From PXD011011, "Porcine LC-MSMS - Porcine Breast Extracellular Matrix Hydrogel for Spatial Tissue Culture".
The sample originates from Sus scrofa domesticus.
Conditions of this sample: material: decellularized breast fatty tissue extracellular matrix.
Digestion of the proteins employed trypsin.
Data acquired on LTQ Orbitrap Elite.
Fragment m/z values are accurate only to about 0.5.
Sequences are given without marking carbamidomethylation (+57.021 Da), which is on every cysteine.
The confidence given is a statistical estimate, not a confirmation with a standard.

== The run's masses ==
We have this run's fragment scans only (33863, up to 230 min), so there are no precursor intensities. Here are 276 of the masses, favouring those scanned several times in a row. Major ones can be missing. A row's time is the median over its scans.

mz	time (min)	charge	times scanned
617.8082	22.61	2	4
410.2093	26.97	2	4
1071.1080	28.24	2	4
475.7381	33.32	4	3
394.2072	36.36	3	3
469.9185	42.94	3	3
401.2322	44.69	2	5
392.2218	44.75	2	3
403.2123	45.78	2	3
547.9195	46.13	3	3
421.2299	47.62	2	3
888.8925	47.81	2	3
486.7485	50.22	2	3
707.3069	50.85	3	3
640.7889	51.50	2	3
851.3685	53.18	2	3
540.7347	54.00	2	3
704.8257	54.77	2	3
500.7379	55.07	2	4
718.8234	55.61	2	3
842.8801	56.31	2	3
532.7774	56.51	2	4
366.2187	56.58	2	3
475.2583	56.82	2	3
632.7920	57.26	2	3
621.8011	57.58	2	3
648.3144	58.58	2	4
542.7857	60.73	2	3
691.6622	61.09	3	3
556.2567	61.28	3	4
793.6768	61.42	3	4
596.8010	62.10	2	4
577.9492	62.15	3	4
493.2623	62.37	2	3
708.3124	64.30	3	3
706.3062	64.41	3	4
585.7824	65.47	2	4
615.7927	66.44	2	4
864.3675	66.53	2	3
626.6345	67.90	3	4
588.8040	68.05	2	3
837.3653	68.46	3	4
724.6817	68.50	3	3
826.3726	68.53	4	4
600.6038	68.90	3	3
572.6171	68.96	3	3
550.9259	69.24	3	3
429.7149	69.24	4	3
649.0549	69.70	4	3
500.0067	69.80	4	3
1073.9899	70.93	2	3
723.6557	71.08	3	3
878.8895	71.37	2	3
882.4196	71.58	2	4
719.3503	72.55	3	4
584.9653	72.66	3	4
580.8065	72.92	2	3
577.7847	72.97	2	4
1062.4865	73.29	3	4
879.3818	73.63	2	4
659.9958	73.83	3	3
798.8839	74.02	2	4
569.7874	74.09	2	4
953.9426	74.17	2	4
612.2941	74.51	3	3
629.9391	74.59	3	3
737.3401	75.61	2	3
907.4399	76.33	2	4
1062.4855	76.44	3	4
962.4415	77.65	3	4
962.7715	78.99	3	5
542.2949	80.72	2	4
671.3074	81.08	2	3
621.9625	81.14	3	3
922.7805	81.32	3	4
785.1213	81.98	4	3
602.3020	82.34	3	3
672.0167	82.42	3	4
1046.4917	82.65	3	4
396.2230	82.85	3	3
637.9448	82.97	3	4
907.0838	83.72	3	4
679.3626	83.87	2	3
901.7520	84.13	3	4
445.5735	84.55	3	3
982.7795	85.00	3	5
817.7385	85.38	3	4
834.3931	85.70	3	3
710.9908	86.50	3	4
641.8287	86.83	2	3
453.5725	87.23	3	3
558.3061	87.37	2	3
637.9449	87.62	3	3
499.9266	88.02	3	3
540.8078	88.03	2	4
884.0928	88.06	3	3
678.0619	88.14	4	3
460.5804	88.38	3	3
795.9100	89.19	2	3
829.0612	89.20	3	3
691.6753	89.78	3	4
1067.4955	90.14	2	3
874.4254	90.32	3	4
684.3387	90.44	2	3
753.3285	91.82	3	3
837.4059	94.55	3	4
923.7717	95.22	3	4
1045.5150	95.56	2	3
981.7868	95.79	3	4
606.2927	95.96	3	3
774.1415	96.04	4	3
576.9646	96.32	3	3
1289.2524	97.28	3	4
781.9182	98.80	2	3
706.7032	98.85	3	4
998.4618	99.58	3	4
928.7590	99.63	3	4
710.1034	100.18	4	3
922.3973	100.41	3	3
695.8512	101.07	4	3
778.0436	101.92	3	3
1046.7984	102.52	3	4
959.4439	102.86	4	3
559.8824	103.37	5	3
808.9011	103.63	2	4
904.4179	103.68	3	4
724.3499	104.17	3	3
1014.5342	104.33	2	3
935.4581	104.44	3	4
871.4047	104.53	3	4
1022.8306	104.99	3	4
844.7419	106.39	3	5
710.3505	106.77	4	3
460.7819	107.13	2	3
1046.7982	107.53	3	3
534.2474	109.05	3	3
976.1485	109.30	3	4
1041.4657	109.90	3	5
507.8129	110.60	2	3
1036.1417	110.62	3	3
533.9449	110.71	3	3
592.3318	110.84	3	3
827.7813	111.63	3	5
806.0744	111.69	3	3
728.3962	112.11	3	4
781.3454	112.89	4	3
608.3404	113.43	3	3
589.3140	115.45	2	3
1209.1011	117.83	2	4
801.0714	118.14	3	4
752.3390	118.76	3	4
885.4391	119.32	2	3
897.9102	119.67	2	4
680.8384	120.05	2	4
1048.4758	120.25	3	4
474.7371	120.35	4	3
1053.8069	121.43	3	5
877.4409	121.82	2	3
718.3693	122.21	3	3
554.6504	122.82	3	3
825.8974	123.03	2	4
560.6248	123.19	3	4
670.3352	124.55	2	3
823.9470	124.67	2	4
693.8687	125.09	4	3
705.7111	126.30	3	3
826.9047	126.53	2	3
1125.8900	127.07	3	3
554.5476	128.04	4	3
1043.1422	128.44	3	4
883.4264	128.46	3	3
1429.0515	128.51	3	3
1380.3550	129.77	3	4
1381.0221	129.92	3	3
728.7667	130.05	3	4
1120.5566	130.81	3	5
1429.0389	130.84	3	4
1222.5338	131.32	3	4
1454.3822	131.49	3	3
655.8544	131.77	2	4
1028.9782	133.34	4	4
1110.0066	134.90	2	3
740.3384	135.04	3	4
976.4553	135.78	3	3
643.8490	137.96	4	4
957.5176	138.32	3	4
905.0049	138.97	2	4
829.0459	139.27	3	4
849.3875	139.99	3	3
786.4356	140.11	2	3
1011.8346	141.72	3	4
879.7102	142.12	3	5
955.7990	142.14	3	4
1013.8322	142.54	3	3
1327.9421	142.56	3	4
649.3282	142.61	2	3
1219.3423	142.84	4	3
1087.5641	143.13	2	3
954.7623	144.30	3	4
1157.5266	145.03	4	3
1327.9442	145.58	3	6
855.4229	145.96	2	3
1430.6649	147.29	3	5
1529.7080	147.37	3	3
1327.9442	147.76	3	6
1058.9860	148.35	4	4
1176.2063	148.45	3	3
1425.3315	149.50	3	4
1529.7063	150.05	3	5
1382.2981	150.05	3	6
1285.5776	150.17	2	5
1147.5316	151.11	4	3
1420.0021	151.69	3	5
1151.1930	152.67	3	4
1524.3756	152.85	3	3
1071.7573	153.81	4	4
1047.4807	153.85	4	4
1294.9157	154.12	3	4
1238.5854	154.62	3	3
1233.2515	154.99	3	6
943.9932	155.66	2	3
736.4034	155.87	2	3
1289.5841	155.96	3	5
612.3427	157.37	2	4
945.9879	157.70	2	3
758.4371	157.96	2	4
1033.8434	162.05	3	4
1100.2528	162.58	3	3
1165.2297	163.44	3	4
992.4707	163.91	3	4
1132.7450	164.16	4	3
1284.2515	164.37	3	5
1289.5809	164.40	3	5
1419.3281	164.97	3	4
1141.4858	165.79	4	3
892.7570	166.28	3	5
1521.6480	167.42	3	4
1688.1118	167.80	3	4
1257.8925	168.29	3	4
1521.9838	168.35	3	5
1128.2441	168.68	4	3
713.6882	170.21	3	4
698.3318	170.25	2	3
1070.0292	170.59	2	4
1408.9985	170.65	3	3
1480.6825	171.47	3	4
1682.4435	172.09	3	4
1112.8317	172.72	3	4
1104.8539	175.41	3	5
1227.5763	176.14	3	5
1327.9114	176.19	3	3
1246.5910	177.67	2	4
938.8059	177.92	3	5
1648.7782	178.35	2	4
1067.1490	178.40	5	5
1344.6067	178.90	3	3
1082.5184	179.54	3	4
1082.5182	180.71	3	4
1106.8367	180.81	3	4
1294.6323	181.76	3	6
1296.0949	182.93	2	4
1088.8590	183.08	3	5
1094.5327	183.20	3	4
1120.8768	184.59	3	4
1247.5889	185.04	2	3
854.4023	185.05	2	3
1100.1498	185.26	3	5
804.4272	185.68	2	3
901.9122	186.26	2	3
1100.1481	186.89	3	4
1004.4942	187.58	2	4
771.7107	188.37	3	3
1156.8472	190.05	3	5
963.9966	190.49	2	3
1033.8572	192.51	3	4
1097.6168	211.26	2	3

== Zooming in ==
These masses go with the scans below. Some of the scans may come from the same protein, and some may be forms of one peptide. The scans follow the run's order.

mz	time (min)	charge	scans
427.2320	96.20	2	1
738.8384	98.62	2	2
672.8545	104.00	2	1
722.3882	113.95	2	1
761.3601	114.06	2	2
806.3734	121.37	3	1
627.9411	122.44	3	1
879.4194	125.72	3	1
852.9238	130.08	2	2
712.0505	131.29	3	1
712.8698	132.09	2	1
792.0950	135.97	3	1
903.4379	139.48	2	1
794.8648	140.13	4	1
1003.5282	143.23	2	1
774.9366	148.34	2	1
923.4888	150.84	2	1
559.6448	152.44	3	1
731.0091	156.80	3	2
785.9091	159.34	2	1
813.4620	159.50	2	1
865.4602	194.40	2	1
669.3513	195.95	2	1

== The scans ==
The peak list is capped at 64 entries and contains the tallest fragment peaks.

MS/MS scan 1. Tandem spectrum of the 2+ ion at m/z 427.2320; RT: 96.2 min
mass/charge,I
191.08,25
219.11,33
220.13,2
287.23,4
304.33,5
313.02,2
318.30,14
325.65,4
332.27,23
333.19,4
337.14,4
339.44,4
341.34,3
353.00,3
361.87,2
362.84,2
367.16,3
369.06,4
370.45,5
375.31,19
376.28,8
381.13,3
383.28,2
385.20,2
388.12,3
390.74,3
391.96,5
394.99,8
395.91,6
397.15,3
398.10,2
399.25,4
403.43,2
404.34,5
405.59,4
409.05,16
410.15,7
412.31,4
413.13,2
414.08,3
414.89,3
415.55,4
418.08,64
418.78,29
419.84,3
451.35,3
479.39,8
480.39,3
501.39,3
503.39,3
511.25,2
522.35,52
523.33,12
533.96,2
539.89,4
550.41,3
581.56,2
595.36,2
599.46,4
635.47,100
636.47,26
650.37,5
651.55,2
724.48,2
Fragment annotation: 375.31 (y3), 522.35 (y4), 635.47 (y5), 318.30 (y5++), 219.11 (b2), 332.27 (b3), 479.39 (b4), 550.41 (b5), 287.23 (y2-NH3), 191.08 (a2), 418.08 (prec-H2O++), 480.39 (b4 isotope), 523.33 (y4 isotope), 636.47 (y5 isotope)
Suggested sequence: AFLFAER - 98%

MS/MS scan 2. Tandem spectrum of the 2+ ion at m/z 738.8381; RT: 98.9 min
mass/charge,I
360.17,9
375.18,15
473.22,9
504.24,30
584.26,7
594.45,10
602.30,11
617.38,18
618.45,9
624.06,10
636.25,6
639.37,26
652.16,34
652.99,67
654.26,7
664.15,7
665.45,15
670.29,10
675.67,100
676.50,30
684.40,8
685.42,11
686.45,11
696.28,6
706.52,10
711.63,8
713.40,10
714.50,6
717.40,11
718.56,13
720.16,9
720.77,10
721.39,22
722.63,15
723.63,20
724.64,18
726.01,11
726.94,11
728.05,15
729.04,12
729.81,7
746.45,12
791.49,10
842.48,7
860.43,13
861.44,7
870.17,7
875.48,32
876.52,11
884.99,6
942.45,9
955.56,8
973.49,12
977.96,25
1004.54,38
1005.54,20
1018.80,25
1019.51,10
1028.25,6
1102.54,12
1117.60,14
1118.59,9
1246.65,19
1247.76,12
Fragment annotation: 375.18 (y3), 504.24 (y4), 617.38 (y5), 746.45 (y6), 875.48 (y7), 1004.54 (y8), 1117.60 (y9), 1246.65 (y10), 624.06 (y10++), 360.17 (b3), 473.22 (b4), 602.30 (b5), 860.43 (b7), 973.49 (b8), 1102.54 (b9), 584.26 (b5-H2O), 713.40 (b6-H2O), 842.48 (b7-H2O), 955.56 (b8-H2O), 618.45 (y5 isotope), 714.50 (b6-H2O isotope), 861.44 (b7 isotope), 876.52 (y7 isotope), 1005.54 (y8 isotope), 1118.59 (y9 isotope), 1247.76 (y10 isotope)
Suggested sequence: TEELEEEIEAER - 99%

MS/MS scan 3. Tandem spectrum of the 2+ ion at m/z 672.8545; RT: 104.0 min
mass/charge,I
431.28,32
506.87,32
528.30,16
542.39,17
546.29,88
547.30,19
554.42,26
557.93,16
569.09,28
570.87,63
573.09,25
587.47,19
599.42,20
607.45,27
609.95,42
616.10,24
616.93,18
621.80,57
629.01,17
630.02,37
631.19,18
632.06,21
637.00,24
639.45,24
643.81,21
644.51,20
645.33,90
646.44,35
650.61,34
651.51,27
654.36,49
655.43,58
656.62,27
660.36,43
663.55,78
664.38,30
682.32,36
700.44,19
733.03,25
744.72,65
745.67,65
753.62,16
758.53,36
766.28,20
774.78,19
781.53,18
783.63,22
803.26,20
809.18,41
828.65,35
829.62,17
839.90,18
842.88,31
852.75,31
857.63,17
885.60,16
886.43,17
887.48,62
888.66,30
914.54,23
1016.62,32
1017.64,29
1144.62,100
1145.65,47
Fragment annotation: 431.28 (y4), 546.29 (y5), 645.33 (y6), 758.53 (y7), 887.48 (y8), 1016.62 (y9), 1144.62 (y11), 573.09 (y11++), 700.44 (b7), 914.54 (b9), 528.30 (y5-H2O), 682.32 (b7-H2O), 886.43 (a9), 547.30 (y5 isotope), 646.44 (y6 isotope), 888.66 (y8 isotope), 1145.65 (y11 isotope)
Suggested sequence: SIGAEEIVDGNLK - 99%

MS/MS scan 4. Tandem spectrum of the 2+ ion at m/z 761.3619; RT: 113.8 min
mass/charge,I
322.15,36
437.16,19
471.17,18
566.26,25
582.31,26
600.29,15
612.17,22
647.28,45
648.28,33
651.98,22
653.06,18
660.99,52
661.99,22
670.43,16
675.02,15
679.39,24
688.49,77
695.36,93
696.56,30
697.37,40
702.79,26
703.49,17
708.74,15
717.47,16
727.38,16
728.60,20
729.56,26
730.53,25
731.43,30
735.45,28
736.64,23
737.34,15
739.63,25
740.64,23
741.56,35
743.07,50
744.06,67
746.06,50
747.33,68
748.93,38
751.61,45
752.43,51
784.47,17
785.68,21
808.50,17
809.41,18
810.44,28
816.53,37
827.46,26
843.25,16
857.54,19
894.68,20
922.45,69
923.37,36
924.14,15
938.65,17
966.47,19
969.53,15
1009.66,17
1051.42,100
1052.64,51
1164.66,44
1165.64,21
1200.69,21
Fragment annotation: 322.15 (y2), 437.16 (y3), 566.26 (y4), 695.36 (y5), 808.50 (y6), 922.45 (y7), 1051.42 (y8), 1164.66 (y9), 647.28 (y10++), 471.17 (b5), 600.29 (b6), 827.46 (b8), 1200.69 (b11), 582.31 (b6-H2O), 809.41 (b8-H2O), 810.44 (b8-NH3), 697.37 (y11++ or b7-NH3), 752.43 (prec-H2O++), 923.37 (y7 isotope), 1165.64 (y9 isotope)
Suggested sequence: AGTQIENIEEDFR - 99%

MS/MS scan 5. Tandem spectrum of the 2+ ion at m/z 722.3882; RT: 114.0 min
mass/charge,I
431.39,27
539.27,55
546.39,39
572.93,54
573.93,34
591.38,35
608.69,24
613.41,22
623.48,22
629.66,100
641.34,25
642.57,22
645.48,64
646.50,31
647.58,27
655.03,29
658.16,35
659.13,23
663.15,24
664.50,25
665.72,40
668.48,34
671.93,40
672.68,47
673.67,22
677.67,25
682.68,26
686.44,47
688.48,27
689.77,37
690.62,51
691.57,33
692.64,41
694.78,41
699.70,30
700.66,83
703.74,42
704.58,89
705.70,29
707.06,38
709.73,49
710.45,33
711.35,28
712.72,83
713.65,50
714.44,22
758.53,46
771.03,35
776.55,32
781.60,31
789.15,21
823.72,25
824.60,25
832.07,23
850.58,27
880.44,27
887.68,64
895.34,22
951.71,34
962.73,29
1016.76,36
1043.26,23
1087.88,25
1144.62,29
Compared with scan 3, the neutral mass is about 99.07 Da heavier. The peaks in common include that scan's y4, y5, y6, y7, y8, y9, y11 and y11++.
Fragment annotation: 431.39 (y4), 546.39 (y5), 645.48 (y6), 758.53 (y7), 887.68 (y8), 1016.76 (y9), 1144.62 (y11), 572.93 (y11++), 629.66 (y12++), 686.44 (b7), 646.50 (y6 isotope)
Suggested sequence: VSIGAEEIVDGNLK - 99%

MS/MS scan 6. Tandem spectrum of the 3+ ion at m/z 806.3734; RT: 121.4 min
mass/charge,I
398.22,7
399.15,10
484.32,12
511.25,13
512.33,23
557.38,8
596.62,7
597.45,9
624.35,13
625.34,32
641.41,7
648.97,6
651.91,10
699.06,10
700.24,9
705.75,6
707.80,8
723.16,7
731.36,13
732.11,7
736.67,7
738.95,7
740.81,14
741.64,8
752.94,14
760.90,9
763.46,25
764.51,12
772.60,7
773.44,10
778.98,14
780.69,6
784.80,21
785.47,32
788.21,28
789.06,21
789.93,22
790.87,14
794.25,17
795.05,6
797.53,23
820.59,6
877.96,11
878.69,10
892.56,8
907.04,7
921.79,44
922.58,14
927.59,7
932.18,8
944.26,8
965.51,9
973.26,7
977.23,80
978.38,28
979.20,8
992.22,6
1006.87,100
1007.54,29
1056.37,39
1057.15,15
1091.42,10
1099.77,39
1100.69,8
Fragment annotation: 557.38 (y5), 892.56 (y8), 597.45 (y11++), 820.59 (y15++), 877.96 (y16++), 921.79 (y17++), 1006.87 (y19++), 1056.37 (y20++), 1099.77 (y21++), 773.44 (y7-H2O)
Suggested sequence: M[Oxidation]ASVGLSDISMDTTVTYATSHGR at M+1 - 99%

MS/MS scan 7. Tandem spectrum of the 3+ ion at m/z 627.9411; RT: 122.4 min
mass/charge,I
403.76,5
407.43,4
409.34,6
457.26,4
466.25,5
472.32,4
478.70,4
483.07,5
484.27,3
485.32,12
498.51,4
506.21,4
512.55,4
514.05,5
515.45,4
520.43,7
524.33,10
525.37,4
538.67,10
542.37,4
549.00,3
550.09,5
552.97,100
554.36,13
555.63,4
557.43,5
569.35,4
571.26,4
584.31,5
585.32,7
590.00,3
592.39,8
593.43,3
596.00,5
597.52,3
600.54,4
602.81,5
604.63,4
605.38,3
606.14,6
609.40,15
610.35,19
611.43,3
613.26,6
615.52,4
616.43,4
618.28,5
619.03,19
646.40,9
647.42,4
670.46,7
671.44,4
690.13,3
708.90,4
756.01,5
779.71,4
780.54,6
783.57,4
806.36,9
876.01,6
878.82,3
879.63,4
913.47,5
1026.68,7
Fragment annotation: 646.40 (y5), 806.36 (y6), 485.32 (y7++), 592.39 (y9++), 913.47 (b8), 538.67 (b9++), 619.03 (b10++), 647.42 (y5 isotope)
Suggested sequence: APHETYDVYCYVDHL - 99%

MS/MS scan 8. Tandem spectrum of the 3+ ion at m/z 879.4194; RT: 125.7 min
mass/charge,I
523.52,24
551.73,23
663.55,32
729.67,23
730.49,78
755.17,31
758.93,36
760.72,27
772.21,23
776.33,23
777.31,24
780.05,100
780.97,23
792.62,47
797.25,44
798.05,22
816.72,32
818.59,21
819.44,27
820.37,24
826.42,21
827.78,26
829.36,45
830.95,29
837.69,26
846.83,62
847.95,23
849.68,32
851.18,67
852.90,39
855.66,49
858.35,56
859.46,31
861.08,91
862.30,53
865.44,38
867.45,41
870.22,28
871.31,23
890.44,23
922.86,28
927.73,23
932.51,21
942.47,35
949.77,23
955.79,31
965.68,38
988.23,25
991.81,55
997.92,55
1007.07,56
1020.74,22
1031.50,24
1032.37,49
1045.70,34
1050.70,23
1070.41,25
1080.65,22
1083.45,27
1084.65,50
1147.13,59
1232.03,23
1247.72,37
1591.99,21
Fragment annotation: 663.55 (y6), 792.62 (y7), 1045.70 (y10), 523.52 (y10++), 551.73 (y11++), 777.31 (y14++), 855.66 (y16++), 949.77 (y18++), 1007.07 (y19++), 1083.45 (b11), 922.86 (b18++), 1232.03 (b24++), 758.93 (b14-H2O++)
Suggested sequence: QVEPAVDTSGVQCYGPGVEGQGVFR - 85%

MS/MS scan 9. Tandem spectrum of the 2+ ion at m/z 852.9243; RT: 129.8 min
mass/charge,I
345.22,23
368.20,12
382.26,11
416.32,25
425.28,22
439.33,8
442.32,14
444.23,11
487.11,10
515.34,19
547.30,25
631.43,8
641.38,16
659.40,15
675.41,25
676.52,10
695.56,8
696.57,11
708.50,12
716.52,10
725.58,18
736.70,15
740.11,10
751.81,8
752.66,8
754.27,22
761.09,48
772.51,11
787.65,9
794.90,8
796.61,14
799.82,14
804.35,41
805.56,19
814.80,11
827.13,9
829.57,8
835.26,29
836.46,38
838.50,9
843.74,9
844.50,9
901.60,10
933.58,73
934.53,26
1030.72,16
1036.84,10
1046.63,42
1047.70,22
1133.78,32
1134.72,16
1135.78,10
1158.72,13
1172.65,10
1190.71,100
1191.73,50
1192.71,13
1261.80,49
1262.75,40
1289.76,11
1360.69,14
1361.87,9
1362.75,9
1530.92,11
Fragment annotation: 345.22 (y3), 416.32 (y4), 547.30 (y5), 675.41 (y6), 804.35 (y7), 933.58 (y8), 1046.63 (y9), 1133.78 (y10), 1190.71 (y11), 1261.80 (y12), 725.58 (y14++), 761.09 (y15++), 796.61 (y16++), 444.23 (b5), 515.34 (b6), 659.40 (b8), 772.51 (b9), 901.60 (b10), 1030.72 (b11), 1158.72 (b12), 1289.76 (b13), 1360.69 (b14), 1530.92 (b16), 1172.65 (y11-H2O), 641.38 (b8-H2O), 676.52 (y6 isotope), 934.53 (y8 isotope), 1047.70 (y9 isotope), 1134.72 (y10 isotope), 1191.73 (y11 isotope), 1262.75 (y12 isotope), 1361.87 (b14 isotope)
Suggested sequence: LAAGMAGSLEEQMAGLR - 99%

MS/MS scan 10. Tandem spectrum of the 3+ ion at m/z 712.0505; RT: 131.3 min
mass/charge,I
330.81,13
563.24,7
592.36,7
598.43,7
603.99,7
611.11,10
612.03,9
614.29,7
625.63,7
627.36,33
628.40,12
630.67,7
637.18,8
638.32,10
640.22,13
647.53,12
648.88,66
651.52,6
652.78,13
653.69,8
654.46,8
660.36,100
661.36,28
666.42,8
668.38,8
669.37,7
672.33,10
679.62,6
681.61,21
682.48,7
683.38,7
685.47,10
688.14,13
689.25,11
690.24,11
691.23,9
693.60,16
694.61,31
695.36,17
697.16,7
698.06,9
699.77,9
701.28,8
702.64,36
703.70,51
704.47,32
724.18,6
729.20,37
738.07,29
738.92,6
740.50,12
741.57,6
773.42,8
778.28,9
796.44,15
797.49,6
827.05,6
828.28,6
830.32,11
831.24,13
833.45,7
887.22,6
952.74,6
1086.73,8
Fragment annotation: 563.24 (y5), 660.36 (y6), 330.81 (y6++), 773.42 (y7), 830.32 (y8), 638.32 (y12++), 652.78 (b12++), 681.61 (b13++), 738.07 (b14++), 672.33 (b13-H2O++), 688.14 (b6 or y13++), 661.36 (y6 isotope)
Suggested sequence: KLGEFIATDLDTGLPSTTVR - 80%

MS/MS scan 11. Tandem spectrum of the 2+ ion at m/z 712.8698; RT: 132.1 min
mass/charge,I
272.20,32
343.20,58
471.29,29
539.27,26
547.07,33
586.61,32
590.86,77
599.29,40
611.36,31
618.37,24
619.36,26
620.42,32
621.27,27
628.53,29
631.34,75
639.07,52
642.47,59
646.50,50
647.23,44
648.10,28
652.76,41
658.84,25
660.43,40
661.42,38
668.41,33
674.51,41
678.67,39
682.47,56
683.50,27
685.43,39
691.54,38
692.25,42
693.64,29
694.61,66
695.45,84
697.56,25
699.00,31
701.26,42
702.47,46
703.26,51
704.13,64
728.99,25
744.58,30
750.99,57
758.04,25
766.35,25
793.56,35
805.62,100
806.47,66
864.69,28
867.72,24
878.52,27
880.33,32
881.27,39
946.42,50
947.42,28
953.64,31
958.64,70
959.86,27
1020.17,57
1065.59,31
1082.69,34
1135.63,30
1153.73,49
Fragment annotation: 272.20 (y2), 343.20 (y3), 642.47 (y5), 805.62 (y6), 620.42 (b6), 1082.69 (b9), 1153.73 (b10), 766.35 (b7-NH3), 704.13 (prec-H2O++), 806.47 (y6 isotope)
Suggested sequence: ANSFTVYWIAPR - 35%

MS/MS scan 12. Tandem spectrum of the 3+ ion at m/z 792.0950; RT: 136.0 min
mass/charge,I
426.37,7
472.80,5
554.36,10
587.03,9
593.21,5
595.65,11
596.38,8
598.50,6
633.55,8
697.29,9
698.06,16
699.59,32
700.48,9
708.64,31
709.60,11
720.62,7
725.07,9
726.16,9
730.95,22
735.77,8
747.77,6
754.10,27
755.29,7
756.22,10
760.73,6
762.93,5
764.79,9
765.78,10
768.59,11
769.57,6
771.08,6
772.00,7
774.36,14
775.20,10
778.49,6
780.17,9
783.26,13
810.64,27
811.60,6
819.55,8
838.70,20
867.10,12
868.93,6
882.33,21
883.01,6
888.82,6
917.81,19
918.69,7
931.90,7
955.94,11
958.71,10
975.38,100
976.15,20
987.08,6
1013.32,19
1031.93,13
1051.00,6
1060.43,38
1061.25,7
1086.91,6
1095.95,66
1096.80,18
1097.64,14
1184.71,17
Fragment annotation: 472.80 (y8++), 554.36 (y9++), 633.55 (y11++), 754.10 (y13++), 810.64 (y14++), 867.10 (y15++), 917.81 (y16++), 975.38 (y17++), 1031.93 (y18++), 1060.43 (y19++), 1095.95 (y20++), 730.95 (y20+++), 768.59 (y21+++), 426.37 (b5), 697.29 (y12++ or y6-H2O)
Suggested sequence: ALAGIDTLLIQASYTQRPAESR - 99%

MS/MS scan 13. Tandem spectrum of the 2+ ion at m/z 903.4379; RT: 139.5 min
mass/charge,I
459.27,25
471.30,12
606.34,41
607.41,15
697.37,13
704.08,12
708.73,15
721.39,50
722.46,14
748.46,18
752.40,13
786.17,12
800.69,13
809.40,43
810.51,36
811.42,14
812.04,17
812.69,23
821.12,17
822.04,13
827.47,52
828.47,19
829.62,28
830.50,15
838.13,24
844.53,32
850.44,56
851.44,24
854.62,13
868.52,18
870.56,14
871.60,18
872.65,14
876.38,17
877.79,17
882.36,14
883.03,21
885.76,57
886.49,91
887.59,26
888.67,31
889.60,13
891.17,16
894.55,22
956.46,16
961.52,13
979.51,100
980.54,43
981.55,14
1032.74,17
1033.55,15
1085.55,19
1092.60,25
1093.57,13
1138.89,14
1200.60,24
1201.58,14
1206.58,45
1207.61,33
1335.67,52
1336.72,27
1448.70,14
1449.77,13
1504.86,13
Compared with scan 4, the neutral mass is about 284.15 Da heavier. Recurring here: that scan's b5, b8 and b11. Moved by the same mass: that scan's y2 to 606.34 (y5 here), y3 to 721.39 (y6 here), y4 to 850.44 (y7 here), y5 to 979.51 (y8 here), y6 to 1092.60 (y9 here).
Fragment annotation: 459.27 (y4), 606.34 (y5), 721.39 (y6), 850.44 (y7), 979.51 (y8), 1092.60 (y9), 1206.58 (y10), 1335.67 (y11), 1448.70 (y12), 471.30 (b5), 827.47 (b8), 956.46 (b9), 1085.55 (b10), 1200.60 (b11), 752.40 (b13++), 961.52 (y8-H2O), 697.37 (b7-NH3), 809.40 (b14++ or b8-H2O), 894.55 (prec-H2O++), 607.41 (y5 isotope), 722.46 (y6 isotope), 828.47 (b8 isotope), 851.44 (y7 isotope), 980.54 (y8 isotope), 1093.57 (y9 isotope), 1201.58 (b11 isotope), 1207.61 (y10 isotope), 1336.72 (y11 isotope), 1449.77 (y12 isotope)
Suggested sequence: AGTQIENIEEDFRNGL - 99%

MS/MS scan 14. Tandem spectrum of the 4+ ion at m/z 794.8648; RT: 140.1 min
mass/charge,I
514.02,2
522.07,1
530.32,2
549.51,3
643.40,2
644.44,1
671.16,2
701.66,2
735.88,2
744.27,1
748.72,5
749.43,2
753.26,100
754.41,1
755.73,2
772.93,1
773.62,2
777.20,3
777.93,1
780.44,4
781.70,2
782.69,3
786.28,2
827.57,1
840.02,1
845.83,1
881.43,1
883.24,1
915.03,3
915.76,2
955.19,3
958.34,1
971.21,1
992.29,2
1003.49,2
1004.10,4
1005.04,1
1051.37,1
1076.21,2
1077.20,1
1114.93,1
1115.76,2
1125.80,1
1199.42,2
Fragment annotation: 780.44 (y7), 514.02 (y9++), 915.03 (y23+++)
Suggested sequence: APHETYDVYCYVDHLDGDVFHITAPNK - 99%

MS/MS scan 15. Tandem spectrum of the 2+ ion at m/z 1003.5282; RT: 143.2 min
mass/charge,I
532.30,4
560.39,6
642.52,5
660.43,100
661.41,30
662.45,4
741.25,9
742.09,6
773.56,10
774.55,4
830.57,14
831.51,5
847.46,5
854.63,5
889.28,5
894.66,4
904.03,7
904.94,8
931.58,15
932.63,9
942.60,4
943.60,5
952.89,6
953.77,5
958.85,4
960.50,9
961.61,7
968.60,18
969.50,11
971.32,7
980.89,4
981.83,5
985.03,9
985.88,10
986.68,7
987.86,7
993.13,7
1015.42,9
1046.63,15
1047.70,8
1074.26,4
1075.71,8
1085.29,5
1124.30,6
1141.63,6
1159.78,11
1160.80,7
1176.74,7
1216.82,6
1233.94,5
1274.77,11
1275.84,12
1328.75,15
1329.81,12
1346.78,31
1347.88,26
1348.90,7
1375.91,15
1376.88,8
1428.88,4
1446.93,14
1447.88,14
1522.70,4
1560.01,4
Fragment annotation: 660.43 (y6), 773.56 (y7), 830.57 (y8), 931.58 (y9), 1046.63 (y10), 1159.78 (y11), 1274.77 (y12), 1375.91 (y13), 1446.93 (y14), 1560.01 (y15), 560.39 (b5), 847.46 (b8), 960.50 (b9), 1075.71 (b10), 1176.74 (b11), 1346.78 (b13), 642.52 (y6-H2O), 1141.63 (y11-H2O), 1428.88 (y14-H2O), 942.60 (b9-H2O), 943.60 (b9-NH3), 1328.75 (b13-H2O), 661.41 (y6 isotope), 774.55 (y7 isotope), 831.51 (y8 isotope), 932.63 (y9 isotope), 961.61 (b9 isotope), 1047.70 (y10 isotope), 1160.80 (y11 isotope), 1329.81 (b13-H2O isotope), 1347.88 (b13 isotope), 1376.88 (y13 isotope), 1447.88 (y14 isotope)
Suggested sequence: LGEFIATDLDTGLPSTTVR - 99%

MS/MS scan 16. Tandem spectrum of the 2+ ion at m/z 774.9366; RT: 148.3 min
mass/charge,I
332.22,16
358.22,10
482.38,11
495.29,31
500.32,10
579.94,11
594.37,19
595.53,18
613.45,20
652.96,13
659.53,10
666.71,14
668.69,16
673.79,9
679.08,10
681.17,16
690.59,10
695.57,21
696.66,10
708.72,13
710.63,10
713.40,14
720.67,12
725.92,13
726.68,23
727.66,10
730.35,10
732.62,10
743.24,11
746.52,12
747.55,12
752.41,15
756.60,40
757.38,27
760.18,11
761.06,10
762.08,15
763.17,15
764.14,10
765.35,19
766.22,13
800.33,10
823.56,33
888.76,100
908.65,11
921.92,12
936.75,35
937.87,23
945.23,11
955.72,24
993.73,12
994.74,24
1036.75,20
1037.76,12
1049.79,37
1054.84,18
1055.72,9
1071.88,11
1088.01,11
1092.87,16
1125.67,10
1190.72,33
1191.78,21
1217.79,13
Fragment annotation: 332.22 (y3), 495.29 (y4), 594.37 (y5), 695.57 (y6), 823.56 (y7), 936.75 (y8), 1049.79 (y9), 500.32 (b5), 613.45 (b6), 726.68 (b7), 955.72 (b9), 1054.84 (b10), 1217.79 (b11), 482.38 (b5-H2O), 1036.75 (b10-H2O), 696.66 (y6 isotope), 727.66 (b7 isotope), 937.87 (y8 isotope), 1055.72 (b10 isotope)
Suggested sequence: SLEAVLIQTVYNAK - 99%

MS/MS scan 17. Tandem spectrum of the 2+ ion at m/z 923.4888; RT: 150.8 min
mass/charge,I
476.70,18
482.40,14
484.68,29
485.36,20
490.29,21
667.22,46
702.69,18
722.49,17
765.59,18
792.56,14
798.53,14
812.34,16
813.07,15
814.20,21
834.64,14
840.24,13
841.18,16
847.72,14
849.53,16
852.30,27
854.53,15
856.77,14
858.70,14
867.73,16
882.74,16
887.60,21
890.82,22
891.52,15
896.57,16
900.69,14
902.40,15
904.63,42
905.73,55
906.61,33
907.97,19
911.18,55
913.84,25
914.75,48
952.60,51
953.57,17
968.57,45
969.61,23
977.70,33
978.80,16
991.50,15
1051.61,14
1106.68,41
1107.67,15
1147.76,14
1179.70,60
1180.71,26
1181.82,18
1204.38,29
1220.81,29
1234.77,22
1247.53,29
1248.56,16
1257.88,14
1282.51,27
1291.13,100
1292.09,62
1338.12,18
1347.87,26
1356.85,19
Fragment annotation: 490.29 (y4), 702.69 (y6), 977.70 (y8), 1106.68 (y9), 1234.77 (y10), 1347.87 (y11), 1257.88 (b11), 1356.85 (b12), 482.40 (b5-NH3), 722.49 (b7-H2O), 914.75 (prec-H2O++), 978.80 (y8 isotope), 1107.67 (y9 isotope)
Suggested sequence: QIDAALQEFQLVDLSR - 75%

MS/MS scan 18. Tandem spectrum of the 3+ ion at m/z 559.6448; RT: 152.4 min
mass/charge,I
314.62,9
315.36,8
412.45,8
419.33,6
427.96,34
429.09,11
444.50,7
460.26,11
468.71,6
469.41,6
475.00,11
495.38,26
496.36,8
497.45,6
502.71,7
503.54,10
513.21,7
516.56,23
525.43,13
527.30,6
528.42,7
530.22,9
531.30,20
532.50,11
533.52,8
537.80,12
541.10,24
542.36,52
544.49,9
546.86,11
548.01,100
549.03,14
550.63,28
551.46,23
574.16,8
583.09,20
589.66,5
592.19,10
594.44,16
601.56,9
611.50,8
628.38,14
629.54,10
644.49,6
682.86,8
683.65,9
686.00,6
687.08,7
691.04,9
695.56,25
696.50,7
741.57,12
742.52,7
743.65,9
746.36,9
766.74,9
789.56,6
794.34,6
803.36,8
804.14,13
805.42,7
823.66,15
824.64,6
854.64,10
Against scan 16, this peptide measures about 128.05 Da heavier. Shared peaks include that scan's y4, y5 and y6. Shifted by that mass: that scan's b5 to 628.38 (b6 here), b6 to 741.57 (b7 here), b7 to 854.64 (b8 here).
Fragment annotation: 495.38 (y4), 594.44 (y5), 695.56 (y6), 412.45 (y7++), 525.43 (y9++), 628.38 (b6), 741.57 (b7), 854.64 (b8), 427.96 (b8++), 542.36 (b10++), 592.19 (b11++), 583.09 (b11-H2O++), 496.36 (y4 isotope), 696.50 (y6 isotope), 742.52 (b7 isotope)
Suggested sequence: QSLEAVLIQTVYNAK - 85%

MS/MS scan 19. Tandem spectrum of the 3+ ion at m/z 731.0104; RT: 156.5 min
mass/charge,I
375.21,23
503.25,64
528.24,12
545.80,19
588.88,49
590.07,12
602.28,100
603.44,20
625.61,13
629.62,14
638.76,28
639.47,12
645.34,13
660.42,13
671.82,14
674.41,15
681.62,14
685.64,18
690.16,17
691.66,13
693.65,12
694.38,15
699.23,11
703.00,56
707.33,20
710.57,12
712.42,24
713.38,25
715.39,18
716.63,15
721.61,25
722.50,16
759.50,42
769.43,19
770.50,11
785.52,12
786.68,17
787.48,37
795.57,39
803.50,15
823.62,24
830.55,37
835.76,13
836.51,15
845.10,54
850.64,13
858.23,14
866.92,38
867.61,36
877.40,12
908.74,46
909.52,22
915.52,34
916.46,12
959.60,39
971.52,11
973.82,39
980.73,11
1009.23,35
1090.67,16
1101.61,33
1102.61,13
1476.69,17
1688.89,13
Fragment annotation: 375.21 (y3), 503.25 (y4), 602.28 (y5), 715.39 (y6), 830.55 (y7), 959.60 (y8), 1090.67 (y9), 545.80 (y9++), 638.76 (y11++), 703.00 (y12++), 759.50 (y13++), 823.62 (y14++), 866.92 (y15++), 674.41 (b6), 787.48 (b7), 915.52 (b8), 1101.61 (b10), 681.62 (b12++), 1476.69 (b13), 795.57 (b14++), 1688.89 (b15), 845.10 (b15++), 908.74 (b16++), 973.82 (b17++), 1009.23 (b18++), 528.24 (b5-H2O), 769.43 (b7-H2O), 603.44 (y5 isotope), 770.50 (b7-H2O isotope), 916.46 (b8 isotope), 1102.61 (b10 isotope)
Suggested sequence: ETDISQIQGEMEDIVQEAR - 99%

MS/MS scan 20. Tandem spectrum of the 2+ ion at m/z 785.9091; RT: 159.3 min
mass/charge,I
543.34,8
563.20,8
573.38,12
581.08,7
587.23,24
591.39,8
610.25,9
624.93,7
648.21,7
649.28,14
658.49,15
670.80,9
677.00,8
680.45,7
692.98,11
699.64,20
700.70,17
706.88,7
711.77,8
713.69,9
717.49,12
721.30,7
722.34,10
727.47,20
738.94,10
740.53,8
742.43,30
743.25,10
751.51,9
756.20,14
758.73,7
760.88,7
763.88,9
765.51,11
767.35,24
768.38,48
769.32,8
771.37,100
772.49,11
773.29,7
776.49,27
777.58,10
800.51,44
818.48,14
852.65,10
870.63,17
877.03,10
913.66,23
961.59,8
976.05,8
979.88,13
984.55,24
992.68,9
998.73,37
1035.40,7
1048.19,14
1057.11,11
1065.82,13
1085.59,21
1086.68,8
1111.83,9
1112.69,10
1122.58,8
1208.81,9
Fragment annotation: 587.23 (y5), 658.49 (y6), 771.37 (y7), 870.63 (y8), 998.73 (y10), 1111.83 (y11), 573.38 (b5), 800.51 (b8), 913.66 (b9), 984.55 (b10), 1085.59 (b11), 772.49 (y7 isotope), 1086.68 (b11 isotope)
Suggested sequence: ACLDIGAVIATPEQL - 99%

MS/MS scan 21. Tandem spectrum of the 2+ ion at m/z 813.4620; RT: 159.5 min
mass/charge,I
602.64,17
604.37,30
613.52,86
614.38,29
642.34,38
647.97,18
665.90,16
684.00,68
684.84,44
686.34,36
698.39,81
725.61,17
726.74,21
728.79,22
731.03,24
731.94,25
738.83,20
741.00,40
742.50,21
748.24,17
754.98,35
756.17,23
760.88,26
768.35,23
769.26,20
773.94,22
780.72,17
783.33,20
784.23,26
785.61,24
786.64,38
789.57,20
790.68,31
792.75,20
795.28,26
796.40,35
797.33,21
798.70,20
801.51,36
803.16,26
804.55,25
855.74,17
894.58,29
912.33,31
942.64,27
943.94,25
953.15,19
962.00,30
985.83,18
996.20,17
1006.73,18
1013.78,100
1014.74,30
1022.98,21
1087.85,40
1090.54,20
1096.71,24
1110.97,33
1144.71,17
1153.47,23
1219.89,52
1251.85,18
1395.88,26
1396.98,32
Fragment annotation: 613.52 (y6), 894.58 (y9), 604.37 (b5), 942.64 (b8), 1013.78 (b9), 1395.88 (b13), 804.55 (prec-H2O++), 614.38 (y6 isotope), 1014.74 (b9 isotope)
Suggested sequence: LDVEFKPLAPDGILV - 99%

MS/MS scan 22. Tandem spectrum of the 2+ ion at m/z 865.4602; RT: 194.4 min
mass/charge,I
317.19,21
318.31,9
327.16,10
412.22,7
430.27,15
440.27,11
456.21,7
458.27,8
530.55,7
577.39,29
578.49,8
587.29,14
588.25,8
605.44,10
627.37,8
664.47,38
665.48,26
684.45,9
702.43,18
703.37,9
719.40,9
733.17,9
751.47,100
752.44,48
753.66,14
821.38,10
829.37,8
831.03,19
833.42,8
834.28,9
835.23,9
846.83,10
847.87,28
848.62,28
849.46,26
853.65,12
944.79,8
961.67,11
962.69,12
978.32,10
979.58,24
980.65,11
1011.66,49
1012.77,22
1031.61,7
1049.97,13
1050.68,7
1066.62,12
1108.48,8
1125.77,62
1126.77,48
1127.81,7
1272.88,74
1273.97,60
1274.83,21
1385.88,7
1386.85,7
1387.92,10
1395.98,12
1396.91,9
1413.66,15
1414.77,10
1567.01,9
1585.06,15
Fragment annotation: 577.39 (y5), 664.47 (y6), 751.47 (y7), 1011.66 (y9), 1125.77 (y10), 1272.88 (y11), 1385.88 (y12), 458.27 (b5), 605.44 (b6), 719.40 (b7), 979.58 (b9), 1066.62 (b10), 1413.66 (b13), 412.22 (y4-H2O), 1108.48 (y10-NH3), 327.16 (b4-H2O), 440.27 (b5-H2O), 587.29 (b6-H2O), 702.43 (b7-NH3), 961.67 (b9-H2O), 317.19 (y3 or a4), 430.27 (y4 or a5), 578.49 (y5 isotope), 703.37 (b7-NH3 isotope), 752.44 (y7 isotope), 980.65 (b9 isotope), 1012.77 (y9 isotope), 1126.77 (y10 isotope), 1273.97 (y11 isotope), 1386.85 (y12 isotope), 1414.77 (b13 isotope)
Suggested sequence: AGTDIFNFLSSFIGLK - 99%

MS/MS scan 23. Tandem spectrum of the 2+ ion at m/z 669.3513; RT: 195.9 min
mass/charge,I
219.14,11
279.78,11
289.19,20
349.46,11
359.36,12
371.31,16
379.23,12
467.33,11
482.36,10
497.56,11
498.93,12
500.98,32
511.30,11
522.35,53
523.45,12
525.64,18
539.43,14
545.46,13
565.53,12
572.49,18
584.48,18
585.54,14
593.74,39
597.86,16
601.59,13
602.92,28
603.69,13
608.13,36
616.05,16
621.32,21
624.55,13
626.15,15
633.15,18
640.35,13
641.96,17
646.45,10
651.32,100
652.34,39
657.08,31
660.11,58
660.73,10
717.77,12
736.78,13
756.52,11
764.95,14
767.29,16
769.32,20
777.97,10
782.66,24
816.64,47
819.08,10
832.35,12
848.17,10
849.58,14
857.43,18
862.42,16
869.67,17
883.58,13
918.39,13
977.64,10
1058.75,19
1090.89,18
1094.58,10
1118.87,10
Fragment annotation: 522.35 (y4), 621.32 (y5), 849.58 (y7), 816.64 (b7), 1058.75 (b9), 584.48 (b5-H2O), 660.11 (prec-H2O++), 523.45 (y4 isotope)
Suggested sequence: LFDLLDVLEFN - 95%

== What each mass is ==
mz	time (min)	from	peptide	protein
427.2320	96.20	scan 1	AFLFAER	MYH4
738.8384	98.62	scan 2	TEELEEEIEAER	MYH4
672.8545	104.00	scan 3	SIGAEEIVDGNLK	Alpha-actinin-3 (A0A8D1LFW0)
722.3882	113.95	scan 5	VSIGAEEIVDGNLK	Alpha-actinin-3 (A0A8D1LFW0)
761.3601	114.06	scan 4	AGTQIENIEEDFR	Alpha-actinin-3 (A0A8D1LFW0)
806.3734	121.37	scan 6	M[Oxidation]ASVGLSDISMDTTVTYATSHGR at M+1	Basement membrane-specific heparan sulfate proteoglycan core protein (A0A481BCW8)
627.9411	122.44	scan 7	APHETYDVYCYVDHL	VCAN
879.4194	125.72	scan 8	QVEPAVDTSGVQCYGPGVEGQGVFR	FLNA
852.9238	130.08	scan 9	LAAGMAGSLEEQMAGLR	Alpha-actinin-3 (A0A8D1LFW0)
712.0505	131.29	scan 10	KLGEFIATDLDTGLPSTTVR (uncertain)	DSG1, if the peptide is right
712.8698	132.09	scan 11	ANSFTVYWIAPR (only a guess)	FN1, if the peptide is right
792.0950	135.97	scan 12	ALAGIDTLLIQASYTQRPAESR	Basement membrane-specific heparan sulfate proteoglycan core protein (A0A481BCW8)
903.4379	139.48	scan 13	AGTQIENIEEDFRNGL	Alpha-actinin-3 (A0A8D1LFW0)
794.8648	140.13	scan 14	APHETYDVYCYVDHLDGDVFHITAPNK	VCAN
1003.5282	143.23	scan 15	LGEFIATDLDTGLPSTTVR	DSG1
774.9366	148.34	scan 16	SLEAVLIQTVYNAK	Basement membrane-specific heparan sulfate proteoglycan core protein (A0A481BCW8)
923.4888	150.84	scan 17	QIDAALQEFQLVDLSR (uncertain)	Basement membrane-specific heparan sulfate proteoglycan core protein (A0A481BCW8), if the peptide is right
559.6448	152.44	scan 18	QSLEAVLIQTVYNAK	Basement membrane-specific heparan sulfate proteoglycan core protein (A0A481BCW8)
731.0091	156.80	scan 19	ETDISQIQGEMEDIVQEAR	MYH4
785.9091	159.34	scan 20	ACLDIGAVIATPEQL	VCAN
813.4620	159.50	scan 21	LDVEFKPLAPDGILV	Basement membrane-specific heparan sulfate proteoglycan core protein (A0A481BCW8)
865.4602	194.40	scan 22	AGTDIFNFLSSFIGLK	APOA2
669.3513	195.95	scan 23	LFDLLDVLEFN	DDX39B

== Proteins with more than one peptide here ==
- Scans 1, 2 and 19: 3 peptides of Myosin-4 (MYH4, Q9TV62). These scans cover residues 621-627, 1117-1128 and 1733-1751 of its 1937 residues.
- Scans 3, 4, 5, 9 and 13: 5 peptides of Alpha-actinin-3 (A0A8D1LFW0). These scans cover residues 63-78, 123-136 and 671-687 of its 902 residues.
- Scans 6, 12, 16, 18 and 21: 5 peptides of Basement membrane-specific heparan sulfate proteoglycan core protein (A0A481BCW8). These scans cover residues 690-727, 1083-1104 and 3965-3979 of its 4403 residues. Scan 17 may belong here too.
- Scans 7, 14 and 20: 3 peptides of Versican core protein (VCAN, F1REZ2). These scans cover residues 246-260 and 309-335 of its 3456 residues.